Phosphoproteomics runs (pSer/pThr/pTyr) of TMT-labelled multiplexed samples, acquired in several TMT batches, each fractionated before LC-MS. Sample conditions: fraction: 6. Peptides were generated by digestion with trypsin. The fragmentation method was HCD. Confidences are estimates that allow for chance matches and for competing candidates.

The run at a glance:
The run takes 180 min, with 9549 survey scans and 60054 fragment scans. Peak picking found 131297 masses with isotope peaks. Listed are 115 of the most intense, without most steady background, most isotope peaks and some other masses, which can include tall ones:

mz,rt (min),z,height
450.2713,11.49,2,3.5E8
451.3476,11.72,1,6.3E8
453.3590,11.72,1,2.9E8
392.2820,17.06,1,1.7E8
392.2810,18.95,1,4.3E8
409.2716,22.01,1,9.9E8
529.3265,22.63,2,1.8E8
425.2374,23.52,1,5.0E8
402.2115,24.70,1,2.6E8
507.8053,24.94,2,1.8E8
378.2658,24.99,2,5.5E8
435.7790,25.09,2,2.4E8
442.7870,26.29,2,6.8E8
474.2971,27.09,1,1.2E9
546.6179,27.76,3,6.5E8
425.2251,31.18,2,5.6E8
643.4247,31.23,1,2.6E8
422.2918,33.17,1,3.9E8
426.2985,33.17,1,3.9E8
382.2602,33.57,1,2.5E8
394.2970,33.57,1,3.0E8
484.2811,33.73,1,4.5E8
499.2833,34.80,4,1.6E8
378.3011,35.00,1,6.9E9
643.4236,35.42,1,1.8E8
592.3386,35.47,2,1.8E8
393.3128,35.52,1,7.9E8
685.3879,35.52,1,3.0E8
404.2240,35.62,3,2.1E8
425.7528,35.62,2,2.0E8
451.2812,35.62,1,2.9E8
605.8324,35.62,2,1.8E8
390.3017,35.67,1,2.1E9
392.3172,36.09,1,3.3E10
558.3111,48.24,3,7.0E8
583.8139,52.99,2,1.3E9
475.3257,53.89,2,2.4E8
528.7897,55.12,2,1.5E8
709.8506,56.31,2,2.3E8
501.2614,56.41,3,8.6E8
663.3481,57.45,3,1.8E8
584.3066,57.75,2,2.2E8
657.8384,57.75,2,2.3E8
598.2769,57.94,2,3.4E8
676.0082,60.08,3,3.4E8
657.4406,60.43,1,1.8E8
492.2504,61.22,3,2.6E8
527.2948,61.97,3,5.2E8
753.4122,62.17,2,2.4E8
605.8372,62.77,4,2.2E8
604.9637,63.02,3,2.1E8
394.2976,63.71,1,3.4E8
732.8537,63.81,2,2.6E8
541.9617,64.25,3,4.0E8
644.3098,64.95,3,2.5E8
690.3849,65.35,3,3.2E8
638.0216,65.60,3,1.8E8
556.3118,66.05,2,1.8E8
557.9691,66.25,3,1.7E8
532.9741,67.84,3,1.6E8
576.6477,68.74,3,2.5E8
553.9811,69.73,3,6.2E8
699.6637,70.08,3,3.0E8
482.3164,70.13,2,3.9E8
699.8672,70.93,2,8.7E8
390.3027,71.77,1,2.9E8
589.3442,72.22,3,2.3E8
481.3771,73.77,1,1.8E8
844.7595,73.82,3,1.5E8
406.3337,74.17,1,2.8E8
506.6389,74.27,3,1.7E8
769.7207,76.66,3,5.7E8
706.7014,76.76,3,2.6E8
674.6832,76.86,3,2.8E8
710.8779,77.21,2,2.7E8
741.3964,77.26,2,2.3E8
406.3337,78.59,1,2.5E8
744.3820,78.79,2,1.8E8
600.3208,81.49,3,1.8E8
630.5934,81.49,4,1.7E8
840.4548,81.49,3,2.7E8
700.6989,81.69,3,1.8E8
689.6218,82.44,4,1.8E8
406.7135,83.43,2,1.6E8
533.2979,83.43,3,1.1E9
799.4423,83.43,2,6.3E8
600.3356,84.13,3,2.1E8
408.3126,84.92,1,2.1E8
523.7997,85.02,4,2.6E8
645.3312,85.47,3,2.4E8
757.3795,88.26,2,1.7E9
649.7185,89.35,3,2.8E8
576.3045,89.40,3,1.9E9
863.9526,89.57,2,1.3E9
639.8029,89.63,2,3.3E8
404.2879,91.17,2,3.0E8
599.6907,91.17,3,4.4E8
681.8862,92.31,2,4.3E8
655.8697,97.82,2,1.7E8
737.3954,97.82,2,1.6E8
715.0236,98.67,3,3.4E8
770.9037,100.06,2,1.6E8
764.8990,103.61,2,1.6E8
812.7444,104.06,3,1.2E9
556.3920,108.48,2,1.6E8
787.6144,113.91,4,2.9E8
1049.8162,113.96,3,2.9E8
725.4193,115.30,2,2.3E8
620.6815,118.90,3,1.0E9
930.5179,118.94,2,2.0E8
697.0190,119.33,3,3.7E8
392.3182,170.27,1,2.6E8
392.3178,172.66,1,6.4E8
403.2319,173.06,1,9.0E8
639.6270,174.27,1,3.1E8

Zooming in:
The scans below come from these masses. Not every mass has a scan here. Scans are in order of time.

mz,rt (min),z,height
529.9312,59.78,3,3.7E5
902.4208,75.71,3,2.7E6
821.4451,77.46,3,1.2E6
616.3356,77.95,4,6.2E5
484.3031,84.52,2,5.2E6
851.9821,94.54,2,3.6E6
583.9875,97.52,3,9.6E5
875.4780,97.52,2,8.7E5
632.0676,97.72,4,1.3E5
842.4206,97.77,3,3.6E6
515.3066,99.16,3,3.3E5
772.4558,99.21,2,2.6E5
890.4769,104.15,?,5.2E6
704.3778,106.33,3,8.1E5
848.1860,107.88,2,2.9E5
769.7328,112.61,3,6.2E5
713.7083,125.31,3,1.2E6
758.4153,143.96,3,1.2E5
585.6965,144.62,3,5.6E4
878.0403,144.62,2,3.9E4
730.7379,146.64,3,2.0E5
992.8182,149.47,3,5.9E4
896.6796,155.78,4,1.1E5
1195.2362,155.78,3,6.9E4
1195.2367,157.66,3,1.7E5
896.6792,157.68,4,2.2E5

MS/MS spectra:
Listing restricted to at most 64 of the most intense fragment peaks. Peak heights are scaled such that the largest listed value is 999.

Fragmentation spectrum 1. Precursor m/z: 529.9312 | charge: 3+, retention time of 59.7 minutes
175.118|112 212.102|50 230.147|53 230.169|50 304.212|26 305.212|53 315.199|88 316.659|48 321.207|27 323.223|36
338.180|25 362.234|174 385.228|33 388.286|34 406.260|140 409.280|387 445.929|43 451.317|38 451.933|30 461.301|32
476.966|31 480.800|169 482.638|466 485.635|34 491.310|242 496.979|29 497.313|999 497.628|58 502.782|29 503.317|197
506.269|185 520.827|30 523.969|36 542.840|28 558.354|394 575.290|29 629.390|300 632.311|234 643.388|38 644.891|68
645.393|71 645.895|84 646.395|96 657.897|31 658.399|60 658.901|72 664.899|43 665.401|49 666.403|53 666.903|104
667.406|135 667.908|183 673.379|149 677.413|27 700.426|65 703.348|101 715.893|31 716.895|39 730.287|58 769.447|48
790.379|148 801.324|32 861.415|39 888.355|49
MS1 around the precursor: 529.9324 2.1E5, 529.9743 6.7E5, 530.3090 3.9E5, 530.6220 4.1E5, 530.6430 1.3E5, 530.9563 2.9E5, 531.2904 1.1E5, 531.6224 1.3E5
Leading candidate: (tmtpro)-GPVAASAGS(ph)PAYR - confident
Peak identities: 175.118 y1, 338.180 y2, 506.269 y4, 730.287 y6, 801.324 y7, 888.355 y8, 362.234 b1, 558.354 b3, 629.390 b4, 700.426 b5, 575.290 y5-H3PO4, 632.311 y6-H3PO4, 316.659 y6-H3PO4++, 703.348 y7-H3PO4, 790.379 y8-H3PO4, 861.415 y9-H3PO4, 769.447 b6-H2O, 305.212 cleaved tag

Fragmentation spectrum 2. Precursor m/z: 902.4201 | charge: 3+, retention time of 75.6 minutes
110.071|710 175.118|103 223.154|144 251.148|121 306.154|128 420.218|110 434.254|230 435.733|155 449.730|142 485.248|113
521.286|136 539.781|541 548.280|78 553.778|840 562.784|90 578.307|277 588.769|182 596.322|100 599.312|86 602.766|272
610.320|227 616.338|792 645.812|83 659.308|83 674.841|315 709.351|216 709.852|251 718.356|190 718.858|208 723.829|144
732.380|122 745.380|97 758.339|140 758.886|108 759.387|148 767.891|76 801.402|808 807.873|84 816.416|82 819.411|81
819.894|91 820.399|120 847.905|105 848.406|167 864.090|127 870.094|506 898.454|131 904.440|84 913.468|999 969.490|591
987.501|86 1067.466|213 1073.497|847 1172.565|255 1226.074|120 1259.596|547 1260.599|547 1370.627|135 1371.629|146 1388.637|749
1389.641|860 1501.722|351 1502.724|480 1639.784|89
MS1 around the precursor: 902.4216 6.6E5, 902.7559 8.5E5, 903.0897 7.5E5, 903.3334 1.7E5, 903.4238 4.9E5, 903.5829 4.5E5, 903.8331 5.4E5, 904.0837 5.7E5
Leading candidate: (tmtpro)-ESGPGS(ph)PAHIESVC(cam)PAEPVSASR - probable
Peak identities: 175.118 y1, 420.218 y4, 616.338 y6, 745.380 y7, 816.416 y8, 913.468 y9, 1073.497 y10, 1172.565 y11, 1259.596 y12, 1388.637 y13, 1501.722 y14, 819.894 y15++, 434.254 b1, 521.286 b2, 578.307 b3, 732.380 b5, 1067.466 b8, 602.766 b9++, 659.308 b10++, 723.829 b11++, 599.312 y6-NH3, 1370.627 y13-H2O, 801.402 b6-H3PO4, 898.454 b7-H3PO4, 969.490 b8-H3PO4, 553.778 b9-H3PO4++, 610.320 b10-H3PO4++, 674.841 b11-H3PO4++, 718.356 b12-H3PO4++, 758.339 b12-H2O++, 767.891 b13-H3PO4++, 807.873 b13-H2O++, 847.905 b14-H3PO4++, 223.154 int(HI-CO), 251.148 int(HI), 306.154 int(PAH), 548.280 int(PAHIE), 110.071 imm. H, 718.858 b12-H3PO4++ isotope, 820.399 y15++ isotope, 848.406 b14-H3PO4++ isotope, 1260.599 y12 isotope, 1371.629 y13-H2O isotope, 1389.641 y13 isotope, 1502.724 y14 isotope

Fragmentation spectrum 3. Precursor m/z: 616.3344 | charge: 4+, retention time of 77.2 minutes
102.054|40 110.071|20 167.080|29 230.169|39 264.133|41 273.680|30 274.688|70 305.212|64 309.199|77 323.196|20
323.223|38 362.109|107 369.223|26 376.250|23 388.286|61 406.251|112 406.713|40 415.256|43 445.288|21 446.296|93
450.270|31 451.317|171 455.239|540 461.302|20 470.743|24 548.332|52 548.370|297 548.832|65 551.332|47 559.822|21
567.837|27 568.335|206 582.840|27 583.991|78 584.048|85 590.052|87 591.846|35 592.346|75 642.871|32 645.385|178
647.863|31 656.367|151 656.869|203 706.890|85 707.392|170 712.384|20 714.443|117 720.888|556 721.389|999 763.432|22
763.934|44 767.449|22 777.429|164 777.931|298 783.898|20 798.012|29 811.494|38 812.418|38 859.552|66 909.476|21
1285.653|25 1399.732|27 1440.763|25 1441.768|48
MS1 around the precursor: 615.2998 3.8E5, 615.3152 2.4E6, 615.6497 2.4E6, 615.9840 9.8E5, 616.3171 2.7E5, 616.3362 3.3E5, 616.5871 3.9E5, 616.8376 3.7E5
Leading candidate: (tmtpro)-ARPAQAPVSEELPPS(ph)PK(tmtpro) - confident
Peak identities: 451.317 y1, 548.370 y2, 274.688 y2++, 812.418 y4, 406.713 y4++, 909.476 y5, 455.239 y5++, 376.250 b1, 450.270 b6++, 548.332 b8++, 591.846 b9++, 656.367 b10++, 1440.763 b11, 720.888 b11++, 777.429 b12++, 309.199 y3-H3PO4++, 714.443 y4-H3PO4, 811.494 y5-H3PO4, 406.251 y5-H3PO4++, 582.840 b9-H2O++, 362.109 int(PPS(ph)), 102.054 imm. E, 305.212 cleaved tag, 548.832 b8++ isotope, 656.869 b10++ isotope, 777.931 b12++ isotope

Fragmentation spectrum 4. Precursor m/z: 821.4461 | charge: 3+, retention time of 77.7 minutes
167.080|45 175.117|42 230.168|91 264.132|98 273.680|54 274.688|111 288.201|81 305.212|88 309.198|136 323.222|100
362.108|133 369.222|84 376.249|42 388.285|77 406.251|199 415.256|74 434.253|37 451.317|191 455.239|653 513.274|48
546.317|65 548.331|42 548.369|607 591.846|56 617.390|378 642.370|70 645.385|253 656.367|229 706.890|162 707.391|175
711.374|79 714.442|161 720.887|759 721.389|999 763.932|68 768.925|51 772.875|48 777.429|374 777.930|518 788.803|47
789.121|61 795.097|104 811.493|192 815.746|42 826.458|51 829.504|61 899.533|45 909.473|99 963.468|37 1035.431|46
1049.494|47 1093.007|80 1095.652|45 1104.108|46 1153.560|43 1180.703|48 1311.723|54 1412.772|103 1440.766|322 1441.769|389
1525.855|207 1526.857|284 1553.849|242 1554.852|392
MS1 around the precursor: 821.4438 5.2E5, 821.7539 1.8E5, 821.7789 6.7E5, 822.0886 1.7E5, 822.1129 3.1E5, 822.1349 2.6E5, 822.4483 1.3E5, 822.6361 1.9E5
The same neutral mass as scan 3, at another charge and at about the same time. The peaks in common include scan 3's b11, b11++, b12++, y1, y2, y2++, y5 and y5++.
Leading candidate: (tmtpro)-ARPAQAPVSEELPPS(ph)PK(tmtpro) - confident
Peak identities: 451.317 y1, 548.369 y2, 274.688 y2++, 909.473 y5, 455.239 y5++, 376.249 b1, 899.533 b6, 1095.652 b8, 548.331 b8++, 591.846 b9++, 1311.723 b10, 656.367 b10++, 1440.766 b11, 720.887 b11++, 1553.849 b12, 777.429 b12++, 617.390 y3-H3PO4, 309.198 y3-H3PO4++, 714.442 y4-H3PO4, 811.493 y5-H3PO4, 406.251 y5-H3PO4++, 1412.772 a11, 1525.855 a12, 362.108 int(PPS(ph)), 305.212 cleaved tag, 721.389 b11++ isotope, 777.930 b12++ isotope, 1441.769 b11 isotope, 1526.857 a12 isotope, 1554.852 b12 isotope

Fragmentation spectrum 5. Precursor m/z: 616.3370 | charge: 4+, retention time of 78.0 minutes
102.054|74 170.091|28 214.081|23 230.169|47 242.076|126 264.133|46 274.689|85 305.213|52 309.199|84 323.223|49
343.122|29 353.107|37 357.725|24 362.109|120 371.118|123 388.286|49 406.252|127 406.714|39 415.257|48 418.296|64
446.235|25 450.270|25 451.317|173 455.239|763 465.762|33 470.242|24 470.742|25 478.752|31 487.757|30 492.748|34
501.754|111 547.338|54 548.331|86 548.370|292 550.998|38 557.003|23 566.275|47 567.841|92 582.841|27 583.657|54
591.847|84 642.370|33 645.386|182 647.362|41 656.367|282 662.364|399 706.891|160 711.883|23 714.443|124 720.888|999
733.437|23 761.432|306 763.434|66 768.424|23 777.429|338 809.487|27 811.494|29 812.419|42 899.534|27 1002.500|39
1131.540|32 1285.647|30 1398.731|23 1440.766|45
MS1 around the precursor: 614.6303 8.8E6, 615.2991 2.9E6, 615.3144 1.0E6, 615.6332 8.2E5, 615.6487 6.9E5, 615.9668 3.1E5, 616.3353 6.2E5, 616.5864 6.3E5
Same neutral mass as scan 4, at another charge and at about the same time. Shared peaks include scan 4's b10++, b11, b11++, b12++, y1, y2, y2++ and y5++.
Leading candidate: (tmtpro)-ARPAQAPVSEELPPS(ph)PK(tmtpro) - confident
Peak identities: 451.317 y1, 548.370 y2, 274.689 y2++, 812.419 y4, 406.714 y4++, 455.239 y5++, 899.534 b6, 450.270 b6++, 548.331 b8++, 591.847 b9++, 656.367 b10++, 1440.766 b11, 720.888 b11++, 777.429 b12++, 309.199 y3-H3PO4++, 714.443 y4-H3PO4, 357.725 y4-H3PO4++, 811.494 y5-H3PO4, 406.252 y5-H3PO4++, 446.235 y5-H2O++, 582.841 b9-H2O++, 647.362 b10-H2O++, 711.883 b11-H2O++, 768.424 b12-H2O++, 362.109 int(PPS(ph)), 102.054 imm. E, 305.213 cleaved tag

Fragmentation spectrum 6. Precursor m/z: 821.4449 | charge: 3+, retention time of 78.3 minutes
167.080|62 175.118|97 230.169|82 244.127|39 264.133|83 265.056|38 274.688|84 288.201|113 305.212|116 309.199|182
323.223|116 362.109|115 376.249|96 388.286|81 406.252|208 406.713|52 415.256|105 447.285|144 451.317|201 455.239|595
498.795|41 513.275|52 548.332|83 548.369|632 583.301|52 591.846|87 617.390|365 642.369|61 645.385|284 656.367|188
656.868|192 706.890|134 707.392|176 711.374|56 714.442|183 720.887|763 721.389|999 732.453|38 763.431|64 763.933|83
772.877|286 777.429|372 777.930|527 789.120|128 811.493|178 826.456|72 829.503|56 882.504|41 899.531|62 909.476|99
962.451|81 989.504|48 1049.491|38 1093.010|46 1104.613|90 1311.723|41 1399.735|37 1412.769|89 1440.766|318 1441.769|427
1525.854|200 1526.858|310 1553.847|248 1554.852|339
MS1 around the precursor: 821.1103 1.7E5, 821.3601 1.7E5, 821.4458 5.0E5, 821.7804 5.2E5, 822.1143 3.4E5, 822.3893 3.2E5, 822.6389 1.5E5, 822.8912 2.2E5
The same precursor as scan 4. Shared peaks include scan 4's b11++, b12, b12++, y1, y2, y2++, y5 and y5++.
Leading candidate: (tmtpro)-ARPAQAPVSEELPPS(ph)PK(tmtpro) - confident
Peak identities: 451.317 y1, 548.369 y2, 274.688 y2++, 406.713 y4++, 909.476 y5, 455.239 y5++, 376.249 b1, 899.531 b6, 498.795 b7++, 548.332 b8++, 591.846 b9++, 1311.723 b10, 656.367 b10++, 1440.766 b11, 720.887 b11++, 1553.847 b12, 777.429 b12++, 617.390 y3-H3PO4, 309.199 y3-H3PO4++, 714.442 y4-H3PO4, 811.493 y5-H3PO4, 406.252 y5-H3PO4++, 882.504 b6-NH3, 1412.769 a11, 1525.854 a12, 265.056 int(PS(ph)), 362.109 int(PPS(ph)), 305.212 cleaved tag, 656.868 b10++ isotope, 721.389 b11++ isotope, 777.930 b12++ isotope, 1441.769 b11 isotope, 1526.858 a12 isotope, 1554.852 b12 isotope

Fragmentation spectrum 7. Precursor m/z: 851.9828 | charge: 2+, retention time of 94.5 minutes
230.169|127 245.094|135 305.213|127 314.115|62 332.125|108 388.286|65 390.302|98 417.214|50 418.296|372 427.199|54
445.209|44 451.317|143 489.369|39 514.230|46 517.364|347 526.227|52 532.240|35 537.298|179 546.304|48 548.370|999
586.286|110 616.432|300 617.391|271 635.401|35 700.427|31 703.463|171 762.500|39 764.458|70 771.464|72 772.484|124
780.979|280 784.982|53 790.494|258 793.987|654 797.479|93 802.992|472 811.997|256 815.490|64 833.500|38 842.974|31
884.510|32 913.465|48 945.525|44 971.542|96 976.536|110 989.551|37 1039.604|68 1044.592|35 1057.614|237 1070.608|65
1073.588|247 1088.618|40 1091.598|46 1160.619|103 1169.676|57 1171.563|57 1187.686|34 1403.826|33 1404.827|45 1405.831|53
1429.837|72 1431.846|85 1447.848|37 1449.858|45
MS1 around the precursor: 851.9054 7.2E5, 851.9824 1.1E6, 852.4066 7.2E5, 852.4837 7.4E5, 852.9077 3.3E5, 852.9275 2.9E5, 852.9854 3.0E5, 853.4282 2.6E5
Leading candidate: (tmtpro)-LVVSSPTS(ph)PK(tmtpro) - likely; (tmtpro)-LVVSSPT(ph)SPK(tmtpro) - unlikely
Peak identities for the leading candidate: 451.317 y1, 548.370 y2, 913.465 y5, 418.296 b1, 517.364 b2, 616.432 b3, 703.463 b4, 790.494 b5, 617.391 y3-H3PO4, 815.490 y5-H3PO4, 989.551 y7-H3PO4, 1088.618 y8-H3PO4, 1187.686 y9-H3PO4, 772.484 b5-H2O, 1057.614 b8-H3PO4, 390.302 a1, 489.369 a2, 762.500 a5, 802.992 prec-H3PO4++, 842.974 prec-H2O++, 305.213 cleaved tag

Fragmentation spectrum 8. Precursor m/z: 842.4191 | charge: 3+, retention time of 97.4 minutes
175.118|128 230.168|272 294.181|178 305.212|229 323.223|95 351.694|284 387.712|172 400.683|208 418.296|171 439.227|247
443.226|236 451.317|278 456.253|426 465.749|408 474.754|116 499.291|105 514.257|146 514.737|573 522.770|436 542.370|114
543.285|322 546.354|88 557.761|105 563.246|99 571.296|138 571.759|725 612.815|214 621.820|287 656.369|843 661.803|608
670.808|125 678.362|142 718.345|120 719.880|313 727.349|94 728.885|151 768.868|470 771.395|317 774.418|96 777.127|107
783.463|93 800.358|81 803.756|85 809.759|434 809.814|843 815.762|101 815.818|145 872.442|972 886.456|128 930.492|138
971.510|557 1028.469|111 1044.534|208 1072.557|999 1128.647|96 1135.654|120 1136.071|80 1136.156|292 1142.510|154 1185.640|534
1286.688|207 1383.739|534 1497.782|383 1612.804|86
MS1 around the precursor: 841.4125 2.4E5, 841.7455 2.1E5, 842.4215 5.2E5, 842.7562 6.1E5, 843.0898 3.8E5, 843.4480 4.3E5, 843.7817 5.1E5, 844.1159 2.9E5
Leading candidate: (tmtpro)-RGS(ph)DIDNPTLTVTDISPPSR - confident
Peak identities: 175.118 y1, 456.253 y4, 543.285 y5, 656.369 y6, 771.395 y7, 872.442 y8, 971.510 y9, 1072.557 y10, 1185.640 y11, 1286.688 y12, 1383.739 y13, 1497.782 y14, 1612.804 y15, 800.358 b4, 400.683 b4++, 1028.469 b6, 514.737 b6++, 1142.510 b7, 571.759 b7++, 670.808 b9++, 727.349 b10++, 439.227 y4-NH3, 294.181 b3-H3PO4++, 351.694 b4-H3PO4++, 930.492 b6-H3PO4, 465.749 b6-H3PO4++, 1044.534 b7-H3PO4, 522.770 b7-H3PO4++, 563.246 b7-NH3++, 571.296 b8-H3PO4++, 621.820 b9-H3PO4++, 661.803 b9-H2O++, 678.362 b10-H3PO4++, 718.345 b10-H2O++, 728.885 b11-H3PO4++, 768.868 b11-H2O++, 886.456 b14-H3PO4++, 809.759 prec-H3PO4+++, 305.212 cleaved tag

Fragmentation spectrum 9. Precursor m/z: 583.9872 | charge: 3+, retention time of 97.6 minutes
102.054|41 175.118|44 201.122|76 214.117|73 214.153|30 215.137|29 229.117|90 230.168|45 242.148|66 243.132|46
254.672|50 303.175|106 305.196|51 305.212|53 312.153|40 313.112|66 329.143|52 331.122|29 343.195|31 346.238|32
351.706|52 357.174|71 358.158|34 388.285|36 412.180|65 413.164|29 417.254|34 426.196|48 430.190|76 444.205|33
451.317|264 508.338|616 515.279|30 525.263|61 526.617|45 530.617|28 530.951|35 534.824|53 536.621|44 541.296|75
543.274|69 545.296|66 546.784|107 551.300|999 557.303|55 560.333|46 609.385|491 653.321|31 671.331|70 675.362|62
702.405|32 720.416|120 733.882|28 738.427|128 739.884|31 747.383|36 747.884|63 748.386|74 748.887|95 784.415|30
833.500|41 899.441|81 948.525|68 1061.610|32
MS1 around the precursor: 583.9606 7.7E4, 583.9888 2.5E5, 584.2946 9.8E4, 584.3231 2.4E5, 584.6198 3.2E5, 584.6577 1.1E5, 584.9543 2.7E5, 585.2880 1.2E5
Leading candidate: VNDTIQIDLETGK(tmtpro) - confident
Peak identities: 451.317 y1, 508.338 y2, 254.672 y2++, 609.385 y3, 305.196 y3++, 738.427 y4, 214.117 b2, 329.143 b3, 430.190 b4, 543.274 b5, 671.331 b6, 784.415 b7, 899.441 b8, 720.416 y4-H2O, 833.500 y5-H2O, 417.254 y5-H2O++, 948.525 y6-H2O, 1061.610 y7-H2O, 702.405 y10-H2O++, 412.180 b4-H2O, 413.164 b4-NH3, 525.263 b5-H2O, 653.321 b6-H2O, 515.279 a5, 201.122 int(ID-CO), 214.153 int(IQ-CO), 215.137 int(TI), 229.117 int(ID), 242.148 int(IQ), 243.132 int(LE), 313.112 int(NDT-H2O), 331.122 int(NDT), 343.195 int(TIQ), 357.174 int(QID), 358.158 int(DLE), 444.205 int(NDTI), 102.054 imm. E, 305.212 cleaved tag

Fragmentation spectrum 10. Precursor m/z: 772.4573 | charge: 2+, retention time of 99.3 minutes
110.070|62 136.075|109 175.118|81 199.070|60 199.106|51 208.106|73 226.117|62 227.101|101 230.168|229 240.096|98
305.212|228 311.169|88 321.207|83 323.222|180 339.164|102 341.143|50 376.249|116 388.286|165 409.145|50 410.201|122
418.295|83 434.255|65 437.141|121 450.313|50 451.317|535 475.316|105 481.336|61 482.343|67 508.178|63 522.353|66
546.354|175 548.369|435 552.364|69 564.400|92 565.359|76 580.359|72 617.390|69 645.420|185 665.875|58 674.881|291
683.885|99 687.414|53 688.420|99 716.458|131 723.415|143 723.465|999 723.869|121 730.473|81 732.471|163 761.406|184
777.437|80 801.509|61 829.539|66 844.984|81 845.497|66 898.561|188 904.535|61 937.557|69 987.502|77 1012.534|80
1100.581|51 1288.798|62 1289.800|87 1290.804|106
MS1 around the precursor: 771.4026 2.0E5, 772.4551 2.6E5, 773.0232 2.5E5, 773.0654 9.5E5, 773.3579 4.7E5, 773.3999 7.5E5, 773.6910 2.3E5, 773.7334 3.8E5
Leading candidate: (tmtpro)-AVAVALS(ph)PK(tmtpro) - confident
Peak identities: 451.317 y1, 548.369 y2, 376.249 b1, 475.316 b2, 546.354 b3, 645.420 b4, 716.458 b5, 829.539 b6, 617.390 y3-H3PO4, 730.473 y4-H3PO4, 801.509 y5-H3PO4, 898.561 b7-H3PO4, 723.465 prec-H3PO4++, 305.212 cleaved tag

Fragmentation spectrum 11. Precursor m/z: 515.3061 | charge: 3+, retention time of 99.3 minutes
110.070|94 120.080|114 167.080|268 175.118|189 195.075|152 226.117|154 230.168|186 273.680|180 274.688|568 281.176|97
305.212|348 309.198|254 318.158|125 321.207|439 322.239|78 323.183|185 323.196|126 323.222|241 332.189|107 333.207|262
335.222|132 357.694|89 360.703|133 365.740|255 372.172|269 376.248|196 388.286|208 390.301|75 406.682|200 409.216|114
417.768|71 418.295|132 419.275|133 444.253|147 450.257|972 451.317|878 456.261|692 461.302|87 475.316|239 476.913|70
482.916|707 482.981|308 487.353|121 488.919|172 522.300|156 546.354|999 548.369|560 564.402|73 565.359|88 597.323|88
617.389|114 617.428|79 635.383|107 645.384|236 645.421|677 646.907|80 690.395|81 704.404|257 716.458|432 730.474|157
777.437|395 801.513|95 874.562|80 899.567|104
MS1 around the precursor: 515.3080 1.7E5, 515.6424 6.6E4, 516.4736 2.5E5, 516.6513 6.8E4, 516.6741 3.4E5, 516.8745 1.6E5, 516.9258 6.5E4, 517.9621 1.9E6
The same neutral mass as scan 10, in a different charge state and at about the same time. Recurring here: that scan's b1, b2, b3, b4, b5, y1 and y2.
Leading candidate: (tmtpro)-AVAVALS(ph)PK(tmtpro) - confident
Peak identities: 451.317 y1, 548.369 y2, 274.688 y2++, 376.248 b1, 475.316 b2, 546.354 b3, 645.421 b4, 716.458 b5, 617.389 y3-H3PO4, 309.198 y3-H3PO4++, 730.474 y4-H3PO4, 365.740 y4-H3PO4++, 801.513 y5-H3PO4, 617.428 a4, 305.212 cleaved tag

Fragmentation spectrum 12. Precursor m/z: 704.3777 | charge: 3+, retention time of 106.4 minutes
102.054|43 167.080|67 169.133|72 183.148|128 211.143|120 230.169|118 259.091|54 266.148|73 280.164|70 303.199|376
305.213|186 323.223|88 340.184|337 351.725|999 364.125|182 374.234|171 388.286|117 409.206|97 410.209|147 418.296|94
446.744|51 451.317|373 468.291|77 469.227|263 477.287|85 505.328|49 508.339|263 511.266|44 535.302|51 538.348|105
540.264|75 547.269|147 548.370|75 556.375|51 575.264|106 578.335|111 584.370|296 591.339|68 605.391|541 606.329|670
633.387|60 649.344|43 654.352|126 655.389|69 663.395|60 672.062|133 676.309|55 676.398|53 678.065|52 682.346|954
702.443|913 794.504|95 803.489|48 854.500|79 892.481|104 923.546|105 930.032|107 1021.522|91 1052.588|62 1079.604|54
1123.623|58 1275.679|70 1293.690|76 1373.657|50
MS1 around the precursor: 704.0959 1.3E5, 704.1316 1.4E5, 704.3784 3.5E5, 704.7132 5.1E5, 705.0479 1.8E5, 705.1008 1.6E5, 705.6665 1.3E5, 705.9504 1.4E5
Leading candidate: (tmtpro)-S(ph)PLPLEEASTPPGK(tmtpro) - confident
Peak identities: 451.317 y1, 508.339 y2, 605.391 y3, 303.199 y3++, 702.443 y4, 351.725 y4++, 803.489 y5, 682.346 b3, 892.481 b5, 1021.522 b6, 584.370 b3-H3PO4, 794.504 b5-H3PO4, 923.546 b6-H3PO4, 1052.588 b7-H3PO4, 1123.623 b8-H3PO4, 654.352 a3, 183.148 int(PL-CO), 211.143 int(PL), 259.091 int(EE), 340.184 int(PLE), 469.227 int(PLEE), 540.264 int(PLEEA), 102.054 imm. E, 305.213 cleaved tag

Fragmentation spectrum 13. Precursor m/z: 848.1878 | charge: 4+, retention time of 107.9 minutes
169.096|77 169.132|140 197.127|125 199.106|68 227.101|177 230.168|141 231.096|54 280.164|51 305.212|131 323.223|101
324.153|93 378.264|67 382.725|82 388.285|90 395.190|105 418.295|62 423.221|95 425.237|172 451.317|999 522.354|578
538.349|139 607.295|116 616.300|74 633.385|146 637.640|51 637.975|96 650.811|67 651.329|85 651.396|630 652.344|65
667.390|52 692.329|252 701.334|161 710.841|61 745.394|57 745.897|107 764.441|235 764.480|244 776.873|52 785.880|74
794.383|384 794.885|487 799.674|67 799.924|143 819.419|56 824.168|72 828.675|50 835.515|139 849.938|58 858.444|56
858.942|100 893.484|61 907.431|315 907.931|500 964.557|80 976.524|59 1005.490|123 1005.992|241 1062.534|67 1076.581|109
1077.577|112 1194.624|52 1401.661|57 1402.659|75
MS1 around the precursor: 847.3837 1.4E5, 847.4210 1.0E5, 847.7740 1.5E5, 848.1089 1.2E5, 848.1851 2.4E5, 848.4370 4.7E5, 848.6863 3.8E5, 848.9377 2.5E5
Leading candidate: (tmtpro)-RSSTSQT(ph)VSTPAPEPVIDSTEAIEAK(tmtpro) - unlikely; (tmtpro)-RSSTSQTVST(ph)PAPEPVIDSTEAIEAK(tmtpro) - unlikely; (tmtpro)-RSSTS(ph)QTVSTPAPEPVIDSTEAIEAK(tmtpro) - unlikely; (tmtpro)-RSSTSQTVS(ph)TPAPEPVIDSTEAIEAK(tmtpro) - unlikely
Peak identities for the leading candidate: 451.317 y1, 522.354 y2, 651.396 y3, 764.480 y4, 835.515 y5, 964.557 y6, 616.300 b8++, 794.383 b12++, 907.431 b14++, 1005.490 b16++, 633.385 y3-H2O, 607.295 b8-H2O++, 650.811 b9-H2O++, 1401.661 b10-H2O, 701.334 b10-H2O++, 745.394 b12-H3PO4++, 858.444 b14-H3PO4++, 169.096 int(PA), 169.132 int(PV-CO), 197.127 int(PV), 199.106 int(TP), 227.101 int(PE), 231.096 int(TE), 324.153 int(PEP), 395.190 int(PAPE), 423.221 int(PEPV), 425.237 int(PVID), 651.329 int(PEPVID), 305.212 cleaved tag, 794.885 b12++ isotope, 858.942 b14-H3PO4++ isotope, 907.931 b14++ isotope, 1005.992 b16++ isotope, 1402.659 b10-H2O isotope

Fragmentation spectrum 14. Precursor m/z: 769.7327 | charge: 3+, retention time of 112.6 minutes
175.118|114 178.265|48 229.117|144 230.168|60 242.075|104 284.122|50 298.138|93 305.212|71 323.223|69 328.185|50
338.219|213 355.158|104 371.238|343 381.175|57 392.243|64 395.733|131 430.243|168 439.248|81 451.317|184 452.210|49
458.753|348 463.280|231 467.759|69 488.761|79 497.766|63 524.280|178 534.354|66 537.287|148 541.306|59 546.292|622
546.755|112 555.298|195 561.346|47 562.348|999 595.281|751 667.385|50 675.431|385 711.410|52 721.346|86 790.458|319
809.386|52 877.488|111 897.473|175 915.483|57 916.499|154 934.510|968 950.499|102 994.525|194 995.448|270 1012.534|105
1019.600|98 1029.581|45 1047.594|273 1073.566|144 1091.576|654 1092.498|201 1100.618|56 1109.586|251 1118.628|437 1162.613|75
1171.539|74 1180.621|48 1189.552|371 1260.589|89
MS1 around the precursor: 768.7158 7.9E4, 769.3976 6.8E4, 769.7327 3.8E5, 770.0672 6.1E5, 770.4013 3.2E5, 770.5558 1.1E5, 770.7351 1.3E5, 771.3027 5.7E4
Leading candidate: (tmtpro)-SAVLDSGLAPPGEAVTS(ph)PVR - probable; (tmtpro)-SAVLDSGLAPPGEAVT(ph)SPVR - unlikely
Peak identities for the leading candidate: 175.118 y1, 371.238 y3, 809.386 y7, 995.448 y9, 1092.498 y10, 546.755 y10++, 1189.552 y11, 595.281 y11++, 1260.589 y12, 392.243 b1, 463.280 b2, 562.348 b3, 675.431 b4, 790.458 b5, 877.488 b6, 934.510 b7, 1047.594 b8, 1118.628 b9, 541.306 y5-H3PO4, 711.410 y7-H3PO4, 897.473 y9-H3PO4, 994.525 y10-H3PO4, 497.766 y10-H3PO4++, 1091.576 y11-H3PO4, 1171.539 y11-H2O, 546.292 y11-H3PO4++, 1162.613 y12-H3PO4, 916.499 b7-H2O, 1029.581 b8-H2O, 1100.618 b9-H2O, 534.354 a3, 1019.600 a8, 229.117 int(LD), 284.122 int(PGE), 328.185 int(VLD), 355.158 int(PGEA), 381.175 int(PPGE), 452.210 int(PPGEA), 305.212 cleaved tag

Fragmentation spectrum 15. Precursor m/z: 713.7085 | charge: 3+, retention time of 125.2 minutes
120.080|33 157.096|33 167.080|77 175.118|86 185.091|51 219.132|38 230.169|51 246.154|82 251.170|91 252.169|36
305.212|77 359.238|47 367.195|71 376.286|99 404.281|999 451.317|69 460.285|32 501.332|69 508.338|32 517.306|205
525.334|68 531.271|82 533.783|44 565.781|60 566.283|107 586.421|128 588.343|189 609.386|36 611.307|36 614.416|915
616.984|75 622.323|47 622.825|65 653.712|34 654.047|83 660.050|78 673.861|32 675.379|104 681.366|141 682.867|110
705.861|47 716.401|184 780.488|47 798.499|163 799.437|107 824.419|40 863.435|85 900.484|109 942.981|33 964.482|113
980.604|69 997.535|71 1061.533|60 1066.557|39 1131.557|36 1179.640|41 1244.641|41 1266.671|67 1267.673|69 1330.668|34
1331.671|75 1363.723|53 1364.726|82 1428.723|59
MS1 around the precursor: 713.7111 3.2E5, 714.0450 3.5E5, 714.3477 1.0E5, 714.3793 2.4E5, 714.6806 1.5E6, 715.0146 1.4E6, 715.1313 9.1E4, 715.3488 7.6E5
Leading candidate: (tmtpro)-VPLPSLS(ph)PTM(ox)QAGTIAR - confident
Peak identities: 175.118 y1, 246.154 y2, 359.238 y3, 460.285 y4, 517.306 y5, 588.343 y6, 716.401 y7, 863.435 y8, 964.482 y9, 1061.533 y10, 531.271 y10++, 404.281 b1, 501.332 b2, 614.416 b3, 798.499 b5, 799.437 y8-CH4SO, 900.484 y9-CH4SO, 997.535 y10-CH4SO, 565.781 y11-H3PO4++, 622.323 y12-H3PO4++, 1330.668 y13-H3PO4, 780.488 b5-H2O, 980.604 b7-H3PO4, 376.286 a1, 586.421 a3, 157.096 int(PS-CO), 167.080 int(PS-H2O), 185.091 int(PS), 305.212 cleaved tag, 622.825 y12-H3PO4++ isotope

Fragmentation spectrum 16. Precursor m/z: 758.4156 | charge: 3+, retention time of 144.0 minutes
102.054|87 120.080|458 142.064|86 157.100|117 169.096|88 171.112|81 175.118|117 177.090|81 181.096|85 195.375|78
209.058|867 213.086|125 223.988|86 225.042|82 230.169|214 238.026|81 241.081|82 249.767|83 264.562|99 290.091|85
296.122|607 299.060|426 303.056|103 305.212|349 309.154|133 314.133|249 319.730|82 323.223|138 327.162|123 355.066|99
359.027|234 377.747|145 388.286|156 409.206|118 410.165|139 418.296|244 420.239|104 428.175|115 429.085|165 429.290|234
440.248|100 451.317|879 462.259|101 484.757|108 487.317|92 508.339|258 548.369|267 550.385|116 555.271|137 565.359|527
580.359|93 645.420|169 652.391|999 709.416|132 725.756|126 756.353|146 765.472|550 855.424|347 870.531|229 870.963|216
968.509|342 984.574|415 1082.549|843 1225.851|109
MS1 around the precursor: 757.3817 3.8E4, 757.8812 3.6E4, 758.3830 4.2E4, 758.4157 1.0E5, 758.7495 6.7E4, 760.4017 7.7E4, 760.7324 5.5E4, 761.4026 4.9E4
Leading candidate: (tmtpro)-S(ph)LGNVINPDTIISGGK(tmtpro) - likely
Peak identities: 451.317 y1, 508.339 y2, 565.359 y3, 652.391 y4, 765.472 y5, 756.353 b4, 855.424 b5, 968.509 b6, 1082.549 b7, 487.317 b2-H3PO4, 870.531 b6-H3PO4, 984.574 b7-H3PO4, 725.756 prec-H3PO4+++, 171.112 int(LG), 213.086 int(PD), 296.122 int(PDT-H2O), 314.133 int(PDT), 428.175 int(NPDT), 305.212 cleaved tag

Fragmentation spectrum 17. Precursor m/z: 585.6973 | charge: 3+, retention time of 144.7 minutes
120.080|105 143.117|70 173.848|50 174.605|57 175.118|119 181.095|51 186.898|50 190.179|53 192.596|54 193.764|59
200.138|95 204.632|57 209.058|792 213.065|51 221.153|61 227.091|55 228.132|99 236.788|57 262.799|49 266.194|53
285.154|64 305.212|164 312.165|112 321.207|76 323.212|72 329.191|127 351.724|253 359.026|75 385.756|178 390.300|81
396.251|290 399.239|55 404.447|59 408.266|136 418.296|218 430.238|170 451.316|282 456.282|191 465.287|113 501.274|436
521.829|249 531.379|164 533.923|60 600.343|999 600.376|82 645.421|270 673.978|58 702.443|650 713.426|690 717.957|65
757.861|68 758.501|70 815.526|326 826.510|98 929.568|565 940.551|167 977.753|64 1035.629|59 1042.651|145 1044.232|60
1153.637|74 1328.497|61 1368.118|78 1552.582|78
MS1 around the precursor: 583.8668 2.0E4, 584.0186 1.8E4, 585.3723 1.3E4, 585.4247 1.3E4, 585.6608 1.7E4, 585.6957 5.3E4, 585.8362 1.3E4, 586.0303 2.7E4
Leading candidate: (tmtpro)-LLNGINIIVATPGR - confident
Peak identities: 175.118 y1, 329.191 y3, 430.238 y4, 501.274 y5, 600.343 y6, 713.426 y7, 826.510 y8, 940.551 y9, 418.296 b1, 531.379 b2, 645.421 b3, 702.443 b4, 815.526 b5, 929.568 b6, 1042.651 b7, 312.165 y3-NH3, 1035.629 y10-H2O, 390.300 a1, 200.138 int(LN-CO), 228.132 int(LN), 285.154 int(LNG), 305.212 cleaved tag

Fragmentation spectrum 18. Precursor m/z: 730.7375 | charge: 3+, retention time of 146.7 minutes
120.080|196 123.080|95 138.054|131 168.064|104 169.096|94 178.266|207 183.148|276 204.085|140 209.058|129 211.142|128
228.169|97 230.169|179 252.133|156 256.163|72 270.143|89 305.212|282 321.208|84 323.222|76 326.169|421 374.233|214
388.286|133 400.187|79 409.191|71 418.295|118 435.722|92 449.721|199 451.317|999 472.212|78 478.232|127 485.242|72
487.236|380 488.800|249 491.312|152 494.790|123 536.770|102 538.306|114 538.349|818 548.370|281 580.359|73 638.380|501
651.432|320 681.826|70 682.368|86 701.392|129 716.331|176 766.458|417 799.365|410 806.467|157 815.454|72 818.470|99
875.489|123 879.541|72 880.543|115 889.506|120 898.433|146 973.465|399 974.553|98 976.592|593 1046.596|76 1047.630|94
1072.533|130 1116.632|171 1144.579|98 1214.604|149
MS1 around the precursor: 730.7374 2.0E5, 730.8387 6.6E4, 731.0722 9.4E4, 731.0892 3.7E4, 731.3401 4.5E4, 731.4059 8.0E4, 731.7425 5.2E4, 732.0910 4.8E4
Leading candidate: (tmtpro)-S(ph)PFTVGVAAPLDLSK(tmtpro) - confident
Peak identities: 451.317 y1, 538.349 y2, 651.432 y3, 766.458 y4, 879.541 y5, 976.592 y6, 488.800 y6++, 1047.630 y7, 472.212 b1, 716.331 b3, 973.465 b6, 1072.533 b7, 1214.604 b9, 799.365 b4-H2O, 818.470 b5-H3PO4, 898.433 b5-H2O, 875.489 b6-H3PO4, 974.553 b7-H3PO4, 1116.632 b9-H3PO4, 169.096 int(AP), 183.148 int(PL-CO), 211.142 int(PL), 256.163 int(VGV), 326.169 int(PLD), 120.080 imm. F, 305.212 cleaved tag

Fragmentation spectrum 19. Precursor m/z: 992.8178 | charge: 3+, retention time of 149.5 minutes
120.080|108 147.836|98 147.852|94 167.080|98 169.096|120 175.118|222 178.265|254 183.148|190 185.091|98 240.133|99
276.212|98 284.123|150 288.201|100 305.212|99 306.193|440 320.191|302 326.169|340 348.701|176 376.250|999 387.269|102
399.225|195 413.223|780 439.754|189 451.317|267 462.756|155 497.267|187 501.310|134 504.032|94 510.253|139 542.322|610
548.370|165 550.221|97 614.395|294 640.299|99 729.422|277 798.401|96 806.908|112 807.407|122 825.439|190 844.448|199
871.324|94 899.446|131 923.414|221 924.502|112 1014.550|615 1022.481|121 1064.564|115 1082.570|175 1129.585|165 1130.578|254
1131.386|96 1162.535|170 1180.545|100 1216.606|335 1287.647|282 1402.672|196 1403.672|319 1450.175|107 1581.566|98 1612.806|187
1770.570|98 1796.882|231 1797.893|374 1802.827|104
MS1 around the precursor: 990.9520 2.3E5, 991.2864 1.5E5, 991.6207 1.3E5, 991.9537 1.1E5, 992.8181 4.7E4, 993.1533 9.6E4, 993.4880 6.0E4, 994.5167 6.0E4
Leading candidate: (tmtpro)-APS(ph)PGEVSAPSPLDASDGLDDLNVLR - confident
Peak identities: 175.118 y1, 288.201 y2, 387.269 y3, 501.310 y4, 614.395 y5, 729.422 y6, 844.448 y7, 1014.550 y9, 1129.585 y10, 1216.606 y11, 1287.647 y12, 1402.672 y13, 1612.806 y15, 806.908 y15++, 1796.882 y17, 376.250 b1, 640.299 b3, 923.414 b6, 1022.481 b7, 1180.545 b9, 798.401 y15-NH3++, 542.322 b3-H3PO4, 825.439 b6-H3PO4, 924.502 b7-H3PO4, 1082.570 b9-H3PO4, 1162.535 b9-H2O, 167.080 int(PS-H2O), 169.096 int(AP), 185.091 int(PS), 284.123 int(PGE), 326.169 int(PLD), 510.253 int(PSPLD), 305.212 cleaved tag, 807.407 y15++ isotope, 1403.672 y13 isotope, 1797.893 y17 isotope

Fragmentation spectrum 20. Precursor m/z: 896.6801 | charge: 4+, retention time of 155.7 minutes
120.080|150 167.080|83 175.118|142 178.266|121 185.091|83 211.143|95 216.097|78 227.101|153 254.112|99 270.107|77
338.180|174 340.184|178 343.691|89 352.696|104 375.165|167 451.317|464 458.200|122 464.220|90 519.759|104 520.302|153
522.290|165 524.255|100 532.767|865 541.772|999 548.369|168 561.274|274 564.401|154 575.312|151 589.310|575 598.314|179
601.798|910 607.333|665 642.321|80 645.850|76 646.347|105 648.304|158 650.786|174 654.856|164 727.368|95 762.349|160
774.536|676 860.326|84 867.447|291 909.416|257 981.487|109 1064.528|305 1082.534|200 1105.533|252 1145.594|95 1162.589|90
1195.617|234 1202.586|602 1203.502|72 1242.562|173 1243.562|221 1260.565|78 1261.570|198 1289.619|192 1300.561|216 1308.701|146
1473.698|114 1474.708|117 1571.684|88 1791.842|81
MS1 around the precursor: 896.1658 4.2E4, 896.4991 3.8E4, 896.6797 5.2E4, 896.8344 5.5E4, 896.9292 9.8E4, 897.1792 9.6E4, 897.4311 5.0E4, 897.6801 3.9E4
Leading candidate: (tmtpro)-GGTSPYNTLIAESVGFNPSSPPVFNSPGS(ph)YR - probable
Peak identities: 175.118 y1, 338.180 y2, 860.326 y7, 1203.502 y10, 1300.561 y11, 650.786 y11++, 1571.684 y14, 520.302 b3, 607.333 b4, 867.447 b6, 981.487 b7, 1082.534 b8, 1195.617 b9, 1308.701 b10, 464.220 y4-H3PO4, 561.274 y5-H3PO4, 648.304 y6-H3PO4, 762.349 y7-H3PO4, 909.416 y8-H3PO4, 1105.533 y10-H3PO4, 1202.586 y11-H3PO4, 601.798 y11-H3PO4++, 1289.619 y12-H3PO4, 1473.698 y14-H3PO4, 1791.842 y17-H3PO4, 1064.528 b8-H2O, 167.080 int(SP-H2O), 185.091 int(SP), 216.097 int(NT), 375.165 int(PYN), 642.321 int(PPVFNS), 120.080 imm. F, 1474.708 y14-H3PO4 isotope

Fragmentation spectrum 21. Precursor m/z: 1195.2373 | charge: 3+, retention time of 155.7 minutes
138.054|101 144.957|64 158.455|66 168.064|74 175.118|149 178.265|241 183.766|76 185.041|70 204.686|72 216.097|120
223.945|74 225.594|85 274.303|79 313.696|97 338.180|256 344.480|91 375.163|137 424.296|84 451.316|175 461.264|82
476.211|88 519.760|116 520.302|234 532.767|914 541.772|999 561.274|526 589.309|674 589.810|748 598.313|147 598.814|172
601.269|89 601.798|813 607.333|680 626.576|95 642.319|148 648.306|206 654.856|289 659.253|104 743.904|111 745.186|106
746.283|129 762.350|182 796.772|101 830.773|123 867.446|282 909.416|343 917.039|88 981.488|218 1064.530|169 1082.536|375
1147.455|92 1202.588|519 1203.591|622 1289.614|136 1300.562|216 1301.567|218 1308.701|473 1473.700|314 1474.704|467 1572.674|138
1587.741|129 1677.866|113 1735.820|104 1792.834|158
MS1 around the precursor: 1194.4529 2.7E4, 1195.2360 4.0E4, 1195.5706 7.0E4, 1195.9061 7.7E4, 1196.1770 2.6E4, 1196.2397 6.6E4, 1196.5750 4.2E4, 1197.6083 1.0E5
Same neutral mass as scan 20, in a different charge state and at about the same time. The peaks in common include that scan's b4, b6, b7, b8, b10, y1, y2 and y11.
Leading candidate: (tmtpro)-GGTSPYNTLIAESVGFNPSSPPVFNSPGS(ph)YR - probable
Peak identities: 175.118 y1, 338.180 y2, 659.253 y5, 746.283 y6, 1300.562 y11, 520.302 b3, 607.333 b4, 867.446 b6, 981.488 b7, 1082.536 b8, 1308.701 b10, 561.274 y5-H3PO4, 648.306 y6-H3PO4, 762.350 y7-H3PO4, 909.416 y8-H3PO4, 1202.588 y11-H3PO4, 601.798 y11-H3PO4++, 1289.614 y12-H3PO4, 1473.700 y14-H3PO4, 1587.741 y15-H3PO4, 1064.530 b8-H2O, 1677.866 b14-NH3, 216.097 int(NT), 375.163 int(PYN), 476.211 int(PYNT), 642.319 int(PPVFNS), 1203.591 y11-H3PO4 isotope, 1301.567 y11 isotope, 1474.704 y14-H3PO4 isotope

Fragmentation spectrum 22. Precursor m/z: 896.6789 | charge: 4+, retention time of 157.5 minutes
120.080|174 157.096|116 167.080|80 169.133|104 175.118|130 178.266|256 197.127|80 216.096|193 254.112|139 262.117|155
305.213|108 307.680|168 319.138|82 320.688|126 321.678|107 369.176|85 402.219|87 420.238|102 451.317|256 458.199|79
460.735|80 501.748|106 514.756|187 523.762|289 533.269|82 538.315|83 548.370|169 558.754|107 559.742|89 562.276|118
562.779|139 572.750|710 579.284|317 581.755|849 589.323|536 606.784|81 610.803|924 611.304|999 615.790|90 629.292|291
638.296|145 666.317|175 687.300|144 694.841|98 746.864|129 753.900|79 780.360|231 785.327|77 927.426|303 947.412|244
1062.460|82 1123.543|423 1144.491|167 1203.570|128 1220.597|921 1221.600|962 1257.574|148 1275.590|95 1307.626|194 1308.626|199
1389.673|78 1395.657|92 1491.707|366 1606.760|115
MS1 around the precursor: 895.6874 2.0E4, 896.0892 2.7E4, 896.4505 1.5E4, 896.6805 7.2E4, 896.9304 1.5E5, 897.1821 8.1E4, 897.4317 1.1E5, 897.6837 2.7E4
Leading candidate: (tmtpro)-GGTS(ph)PYNTLIAESVGFNPSSPPVFNSPGSYR - possible; (tmtpro)-GGTSPY(ph)NTLIAESVGFNPSSPPVFNSPGSYR - unlikely; (tmtpro)-GGT(ph)SPYNTLIAESVGFNPSSPPVFNSPGSYR - unlikely
Peak identities for the leading candidate: 175.118 y1, 579.284 y5, 666.317 y6, 780.360 y7, 927.426 y8, 1123.543 y10, 562.276 y10++, 1220.597 y11, 610.803 y11++, 1307.626 y12, 1491.707 y14, 687.300 b4, 947.412 b6, 1275.590 b9, 1203.570 y11-NH3, 589.323 b4-H3PO4, 1144.491 b8-H2O, 1257.574 b9-H2O, 319.138 int(GFN), 369.176 int(PSSP), 120.080 imm. F, 305.213 cleaved tag, 562.779 y10++ isotope, 611.304 y11++ isotope, 1221.600 y11 isotope, 1308.626 y12 isotope

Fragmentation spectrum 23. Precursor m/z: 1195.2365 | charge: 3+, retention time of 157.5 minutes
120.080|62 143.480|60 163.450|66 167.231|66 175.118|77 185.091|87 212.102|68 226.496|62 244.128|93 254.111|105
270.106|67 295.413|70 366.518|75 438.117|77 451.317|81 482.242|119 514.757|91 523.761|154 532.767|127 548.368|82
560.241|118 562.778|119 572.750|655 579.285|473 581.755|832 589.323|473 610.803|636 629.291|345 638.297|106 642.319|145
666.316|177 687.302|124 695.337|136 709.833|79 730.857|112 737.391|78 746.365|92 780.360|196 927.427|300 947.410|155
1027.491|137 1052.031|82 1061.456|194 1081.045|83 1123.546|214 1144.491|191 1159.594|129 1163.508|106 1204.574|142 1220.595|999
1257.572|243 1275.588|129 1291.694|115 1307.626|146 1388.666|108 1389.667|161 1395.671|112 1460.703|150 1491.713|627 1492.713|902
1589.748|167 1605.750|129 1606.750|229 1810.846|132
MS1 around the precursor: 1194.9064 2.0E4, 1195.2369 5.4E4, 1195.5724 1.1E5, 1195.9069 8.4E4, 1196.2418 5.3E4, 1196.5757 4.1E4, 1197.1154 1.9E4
Leading candidate: (tmtpro)-GGTS(ph)PYNTLIAESVGFNPSSPPVFNSPGSYR - probable; (tmtpro)-GGT(ph)SPYNTLIAESVGFNPSSPPVFNSPGSYR - unlikely
Peak identities for the leading candidate: 175.118 y1, 579.285 y5, 666.316 y6, 780.360 y7, 927.427 y8, 1123.546 y10, 1220.595 y11, 610.803 y11++, 1307.626 y12, 1491.713 y14, 746.365 y14++, 1605.750 y15, 687.302 b4, 947.410 b6, 1061.456 b7, 1275.588 b9, 1388.666 b10, 589.323 b4-H3PO4, 1144.491 b8-H2O, 1257.572 b9-H2O, 185.091 int(PS), 212.102 int(NP), 244.128 int(SVG), 642.319 int(PPVFNS), 120.080 imm. F, 1389.667 b10 isotope, 1492.713 y14 isotope, 1606.750 y15 isotope

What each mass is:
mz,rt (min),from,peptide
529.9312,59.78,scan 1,(tmtpro)-GPVAASAGS(ph)PAYR
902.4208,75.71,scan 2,(tmtpro)-ESGPGS(ph)PAHIESVC(cam)PAEPVSASR
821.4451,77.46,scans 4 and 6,(tmtpro)-ARPAQAPVSEELPPS(ph)PK(tmtpro)
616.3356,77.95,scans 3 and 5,(tmtpro)-ARPAQAPVSEELPPS(ph)PK(tmtpro)
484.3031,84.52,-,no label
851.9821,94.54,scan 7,(tmtpro)-LVVSSPTS(ph)PK(tmtpro) (site uncertain)
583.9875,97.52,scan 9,VNDTIQIDLETGK(tmtpro)
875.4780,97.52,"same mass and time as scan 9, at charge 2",VNDTIQIDLETGK(tmtpro)
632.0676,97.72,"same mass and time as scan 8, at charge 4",(tmtpro)-RGS(ph)DIDNPTLTVTDISPPSR
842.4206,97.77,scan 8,(tmtpro)-RGS(ph)DIDNPTLTVTDISPPSR
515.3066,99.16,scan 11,(tmtpro)-AVAVALS(ph)PK(tmtpro)
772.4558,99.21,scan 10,(tmtpro)-AVAVALS(ph)PK(tmtpro)
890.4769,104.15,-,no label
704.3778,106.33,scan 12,(tmtpro)-S(ph)PLPLEEASTPPGK(tmtpro)
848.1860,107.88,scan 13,(tmtpro)-RSSTSQT(ph)VSTPAPEPVIDSTEAIEAK(tmtpro) (only a guess)
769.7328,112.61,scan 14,(tmtpro)-SAVLDSGLAPPGEAVTS(ph)PVR (site uncertain)
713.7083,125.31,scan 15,(tmtpro)-VPLPSLS(ph)PTM(ox)QAGTIAR
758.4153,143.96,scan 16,(tmtpro)-S(ph)LGNVINPDTIISGGK(tmtpro) (uncertain)
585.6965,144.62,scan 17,(tmtpro)-LLNGINIIVATPGR
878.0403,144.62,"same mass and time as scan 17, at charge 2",(tmtpro)-LLNGINIIVATPGR
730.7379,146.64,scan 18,(tmtpro)-S(ph)PFTVGVAAPLDLSK(tmtpro)
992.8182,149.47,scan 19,(tmtpro)-APS(ph)PGEVSAPSPLDASDGLDDLNVLR
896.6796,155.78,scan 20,(tmtpro)-GGTSPYNTLIAESVGFNPSSPPVFNSPGS(ph)YR
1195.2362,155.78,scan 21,(tmtpro)-GGTSPYNTLIAESVGFNPSSPPVFNSPGS(ph)YR
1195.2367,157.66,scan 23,(tmtpro)-GGTS(ph)PYNTLIAESVGFNPSSPPVFNSPGSYR (site uncertain)
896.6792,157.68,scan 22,(tmtpro)-GGTS(ph)PYNTLIAESVGFNPSSPPVFNSPGSYR (site uncertain)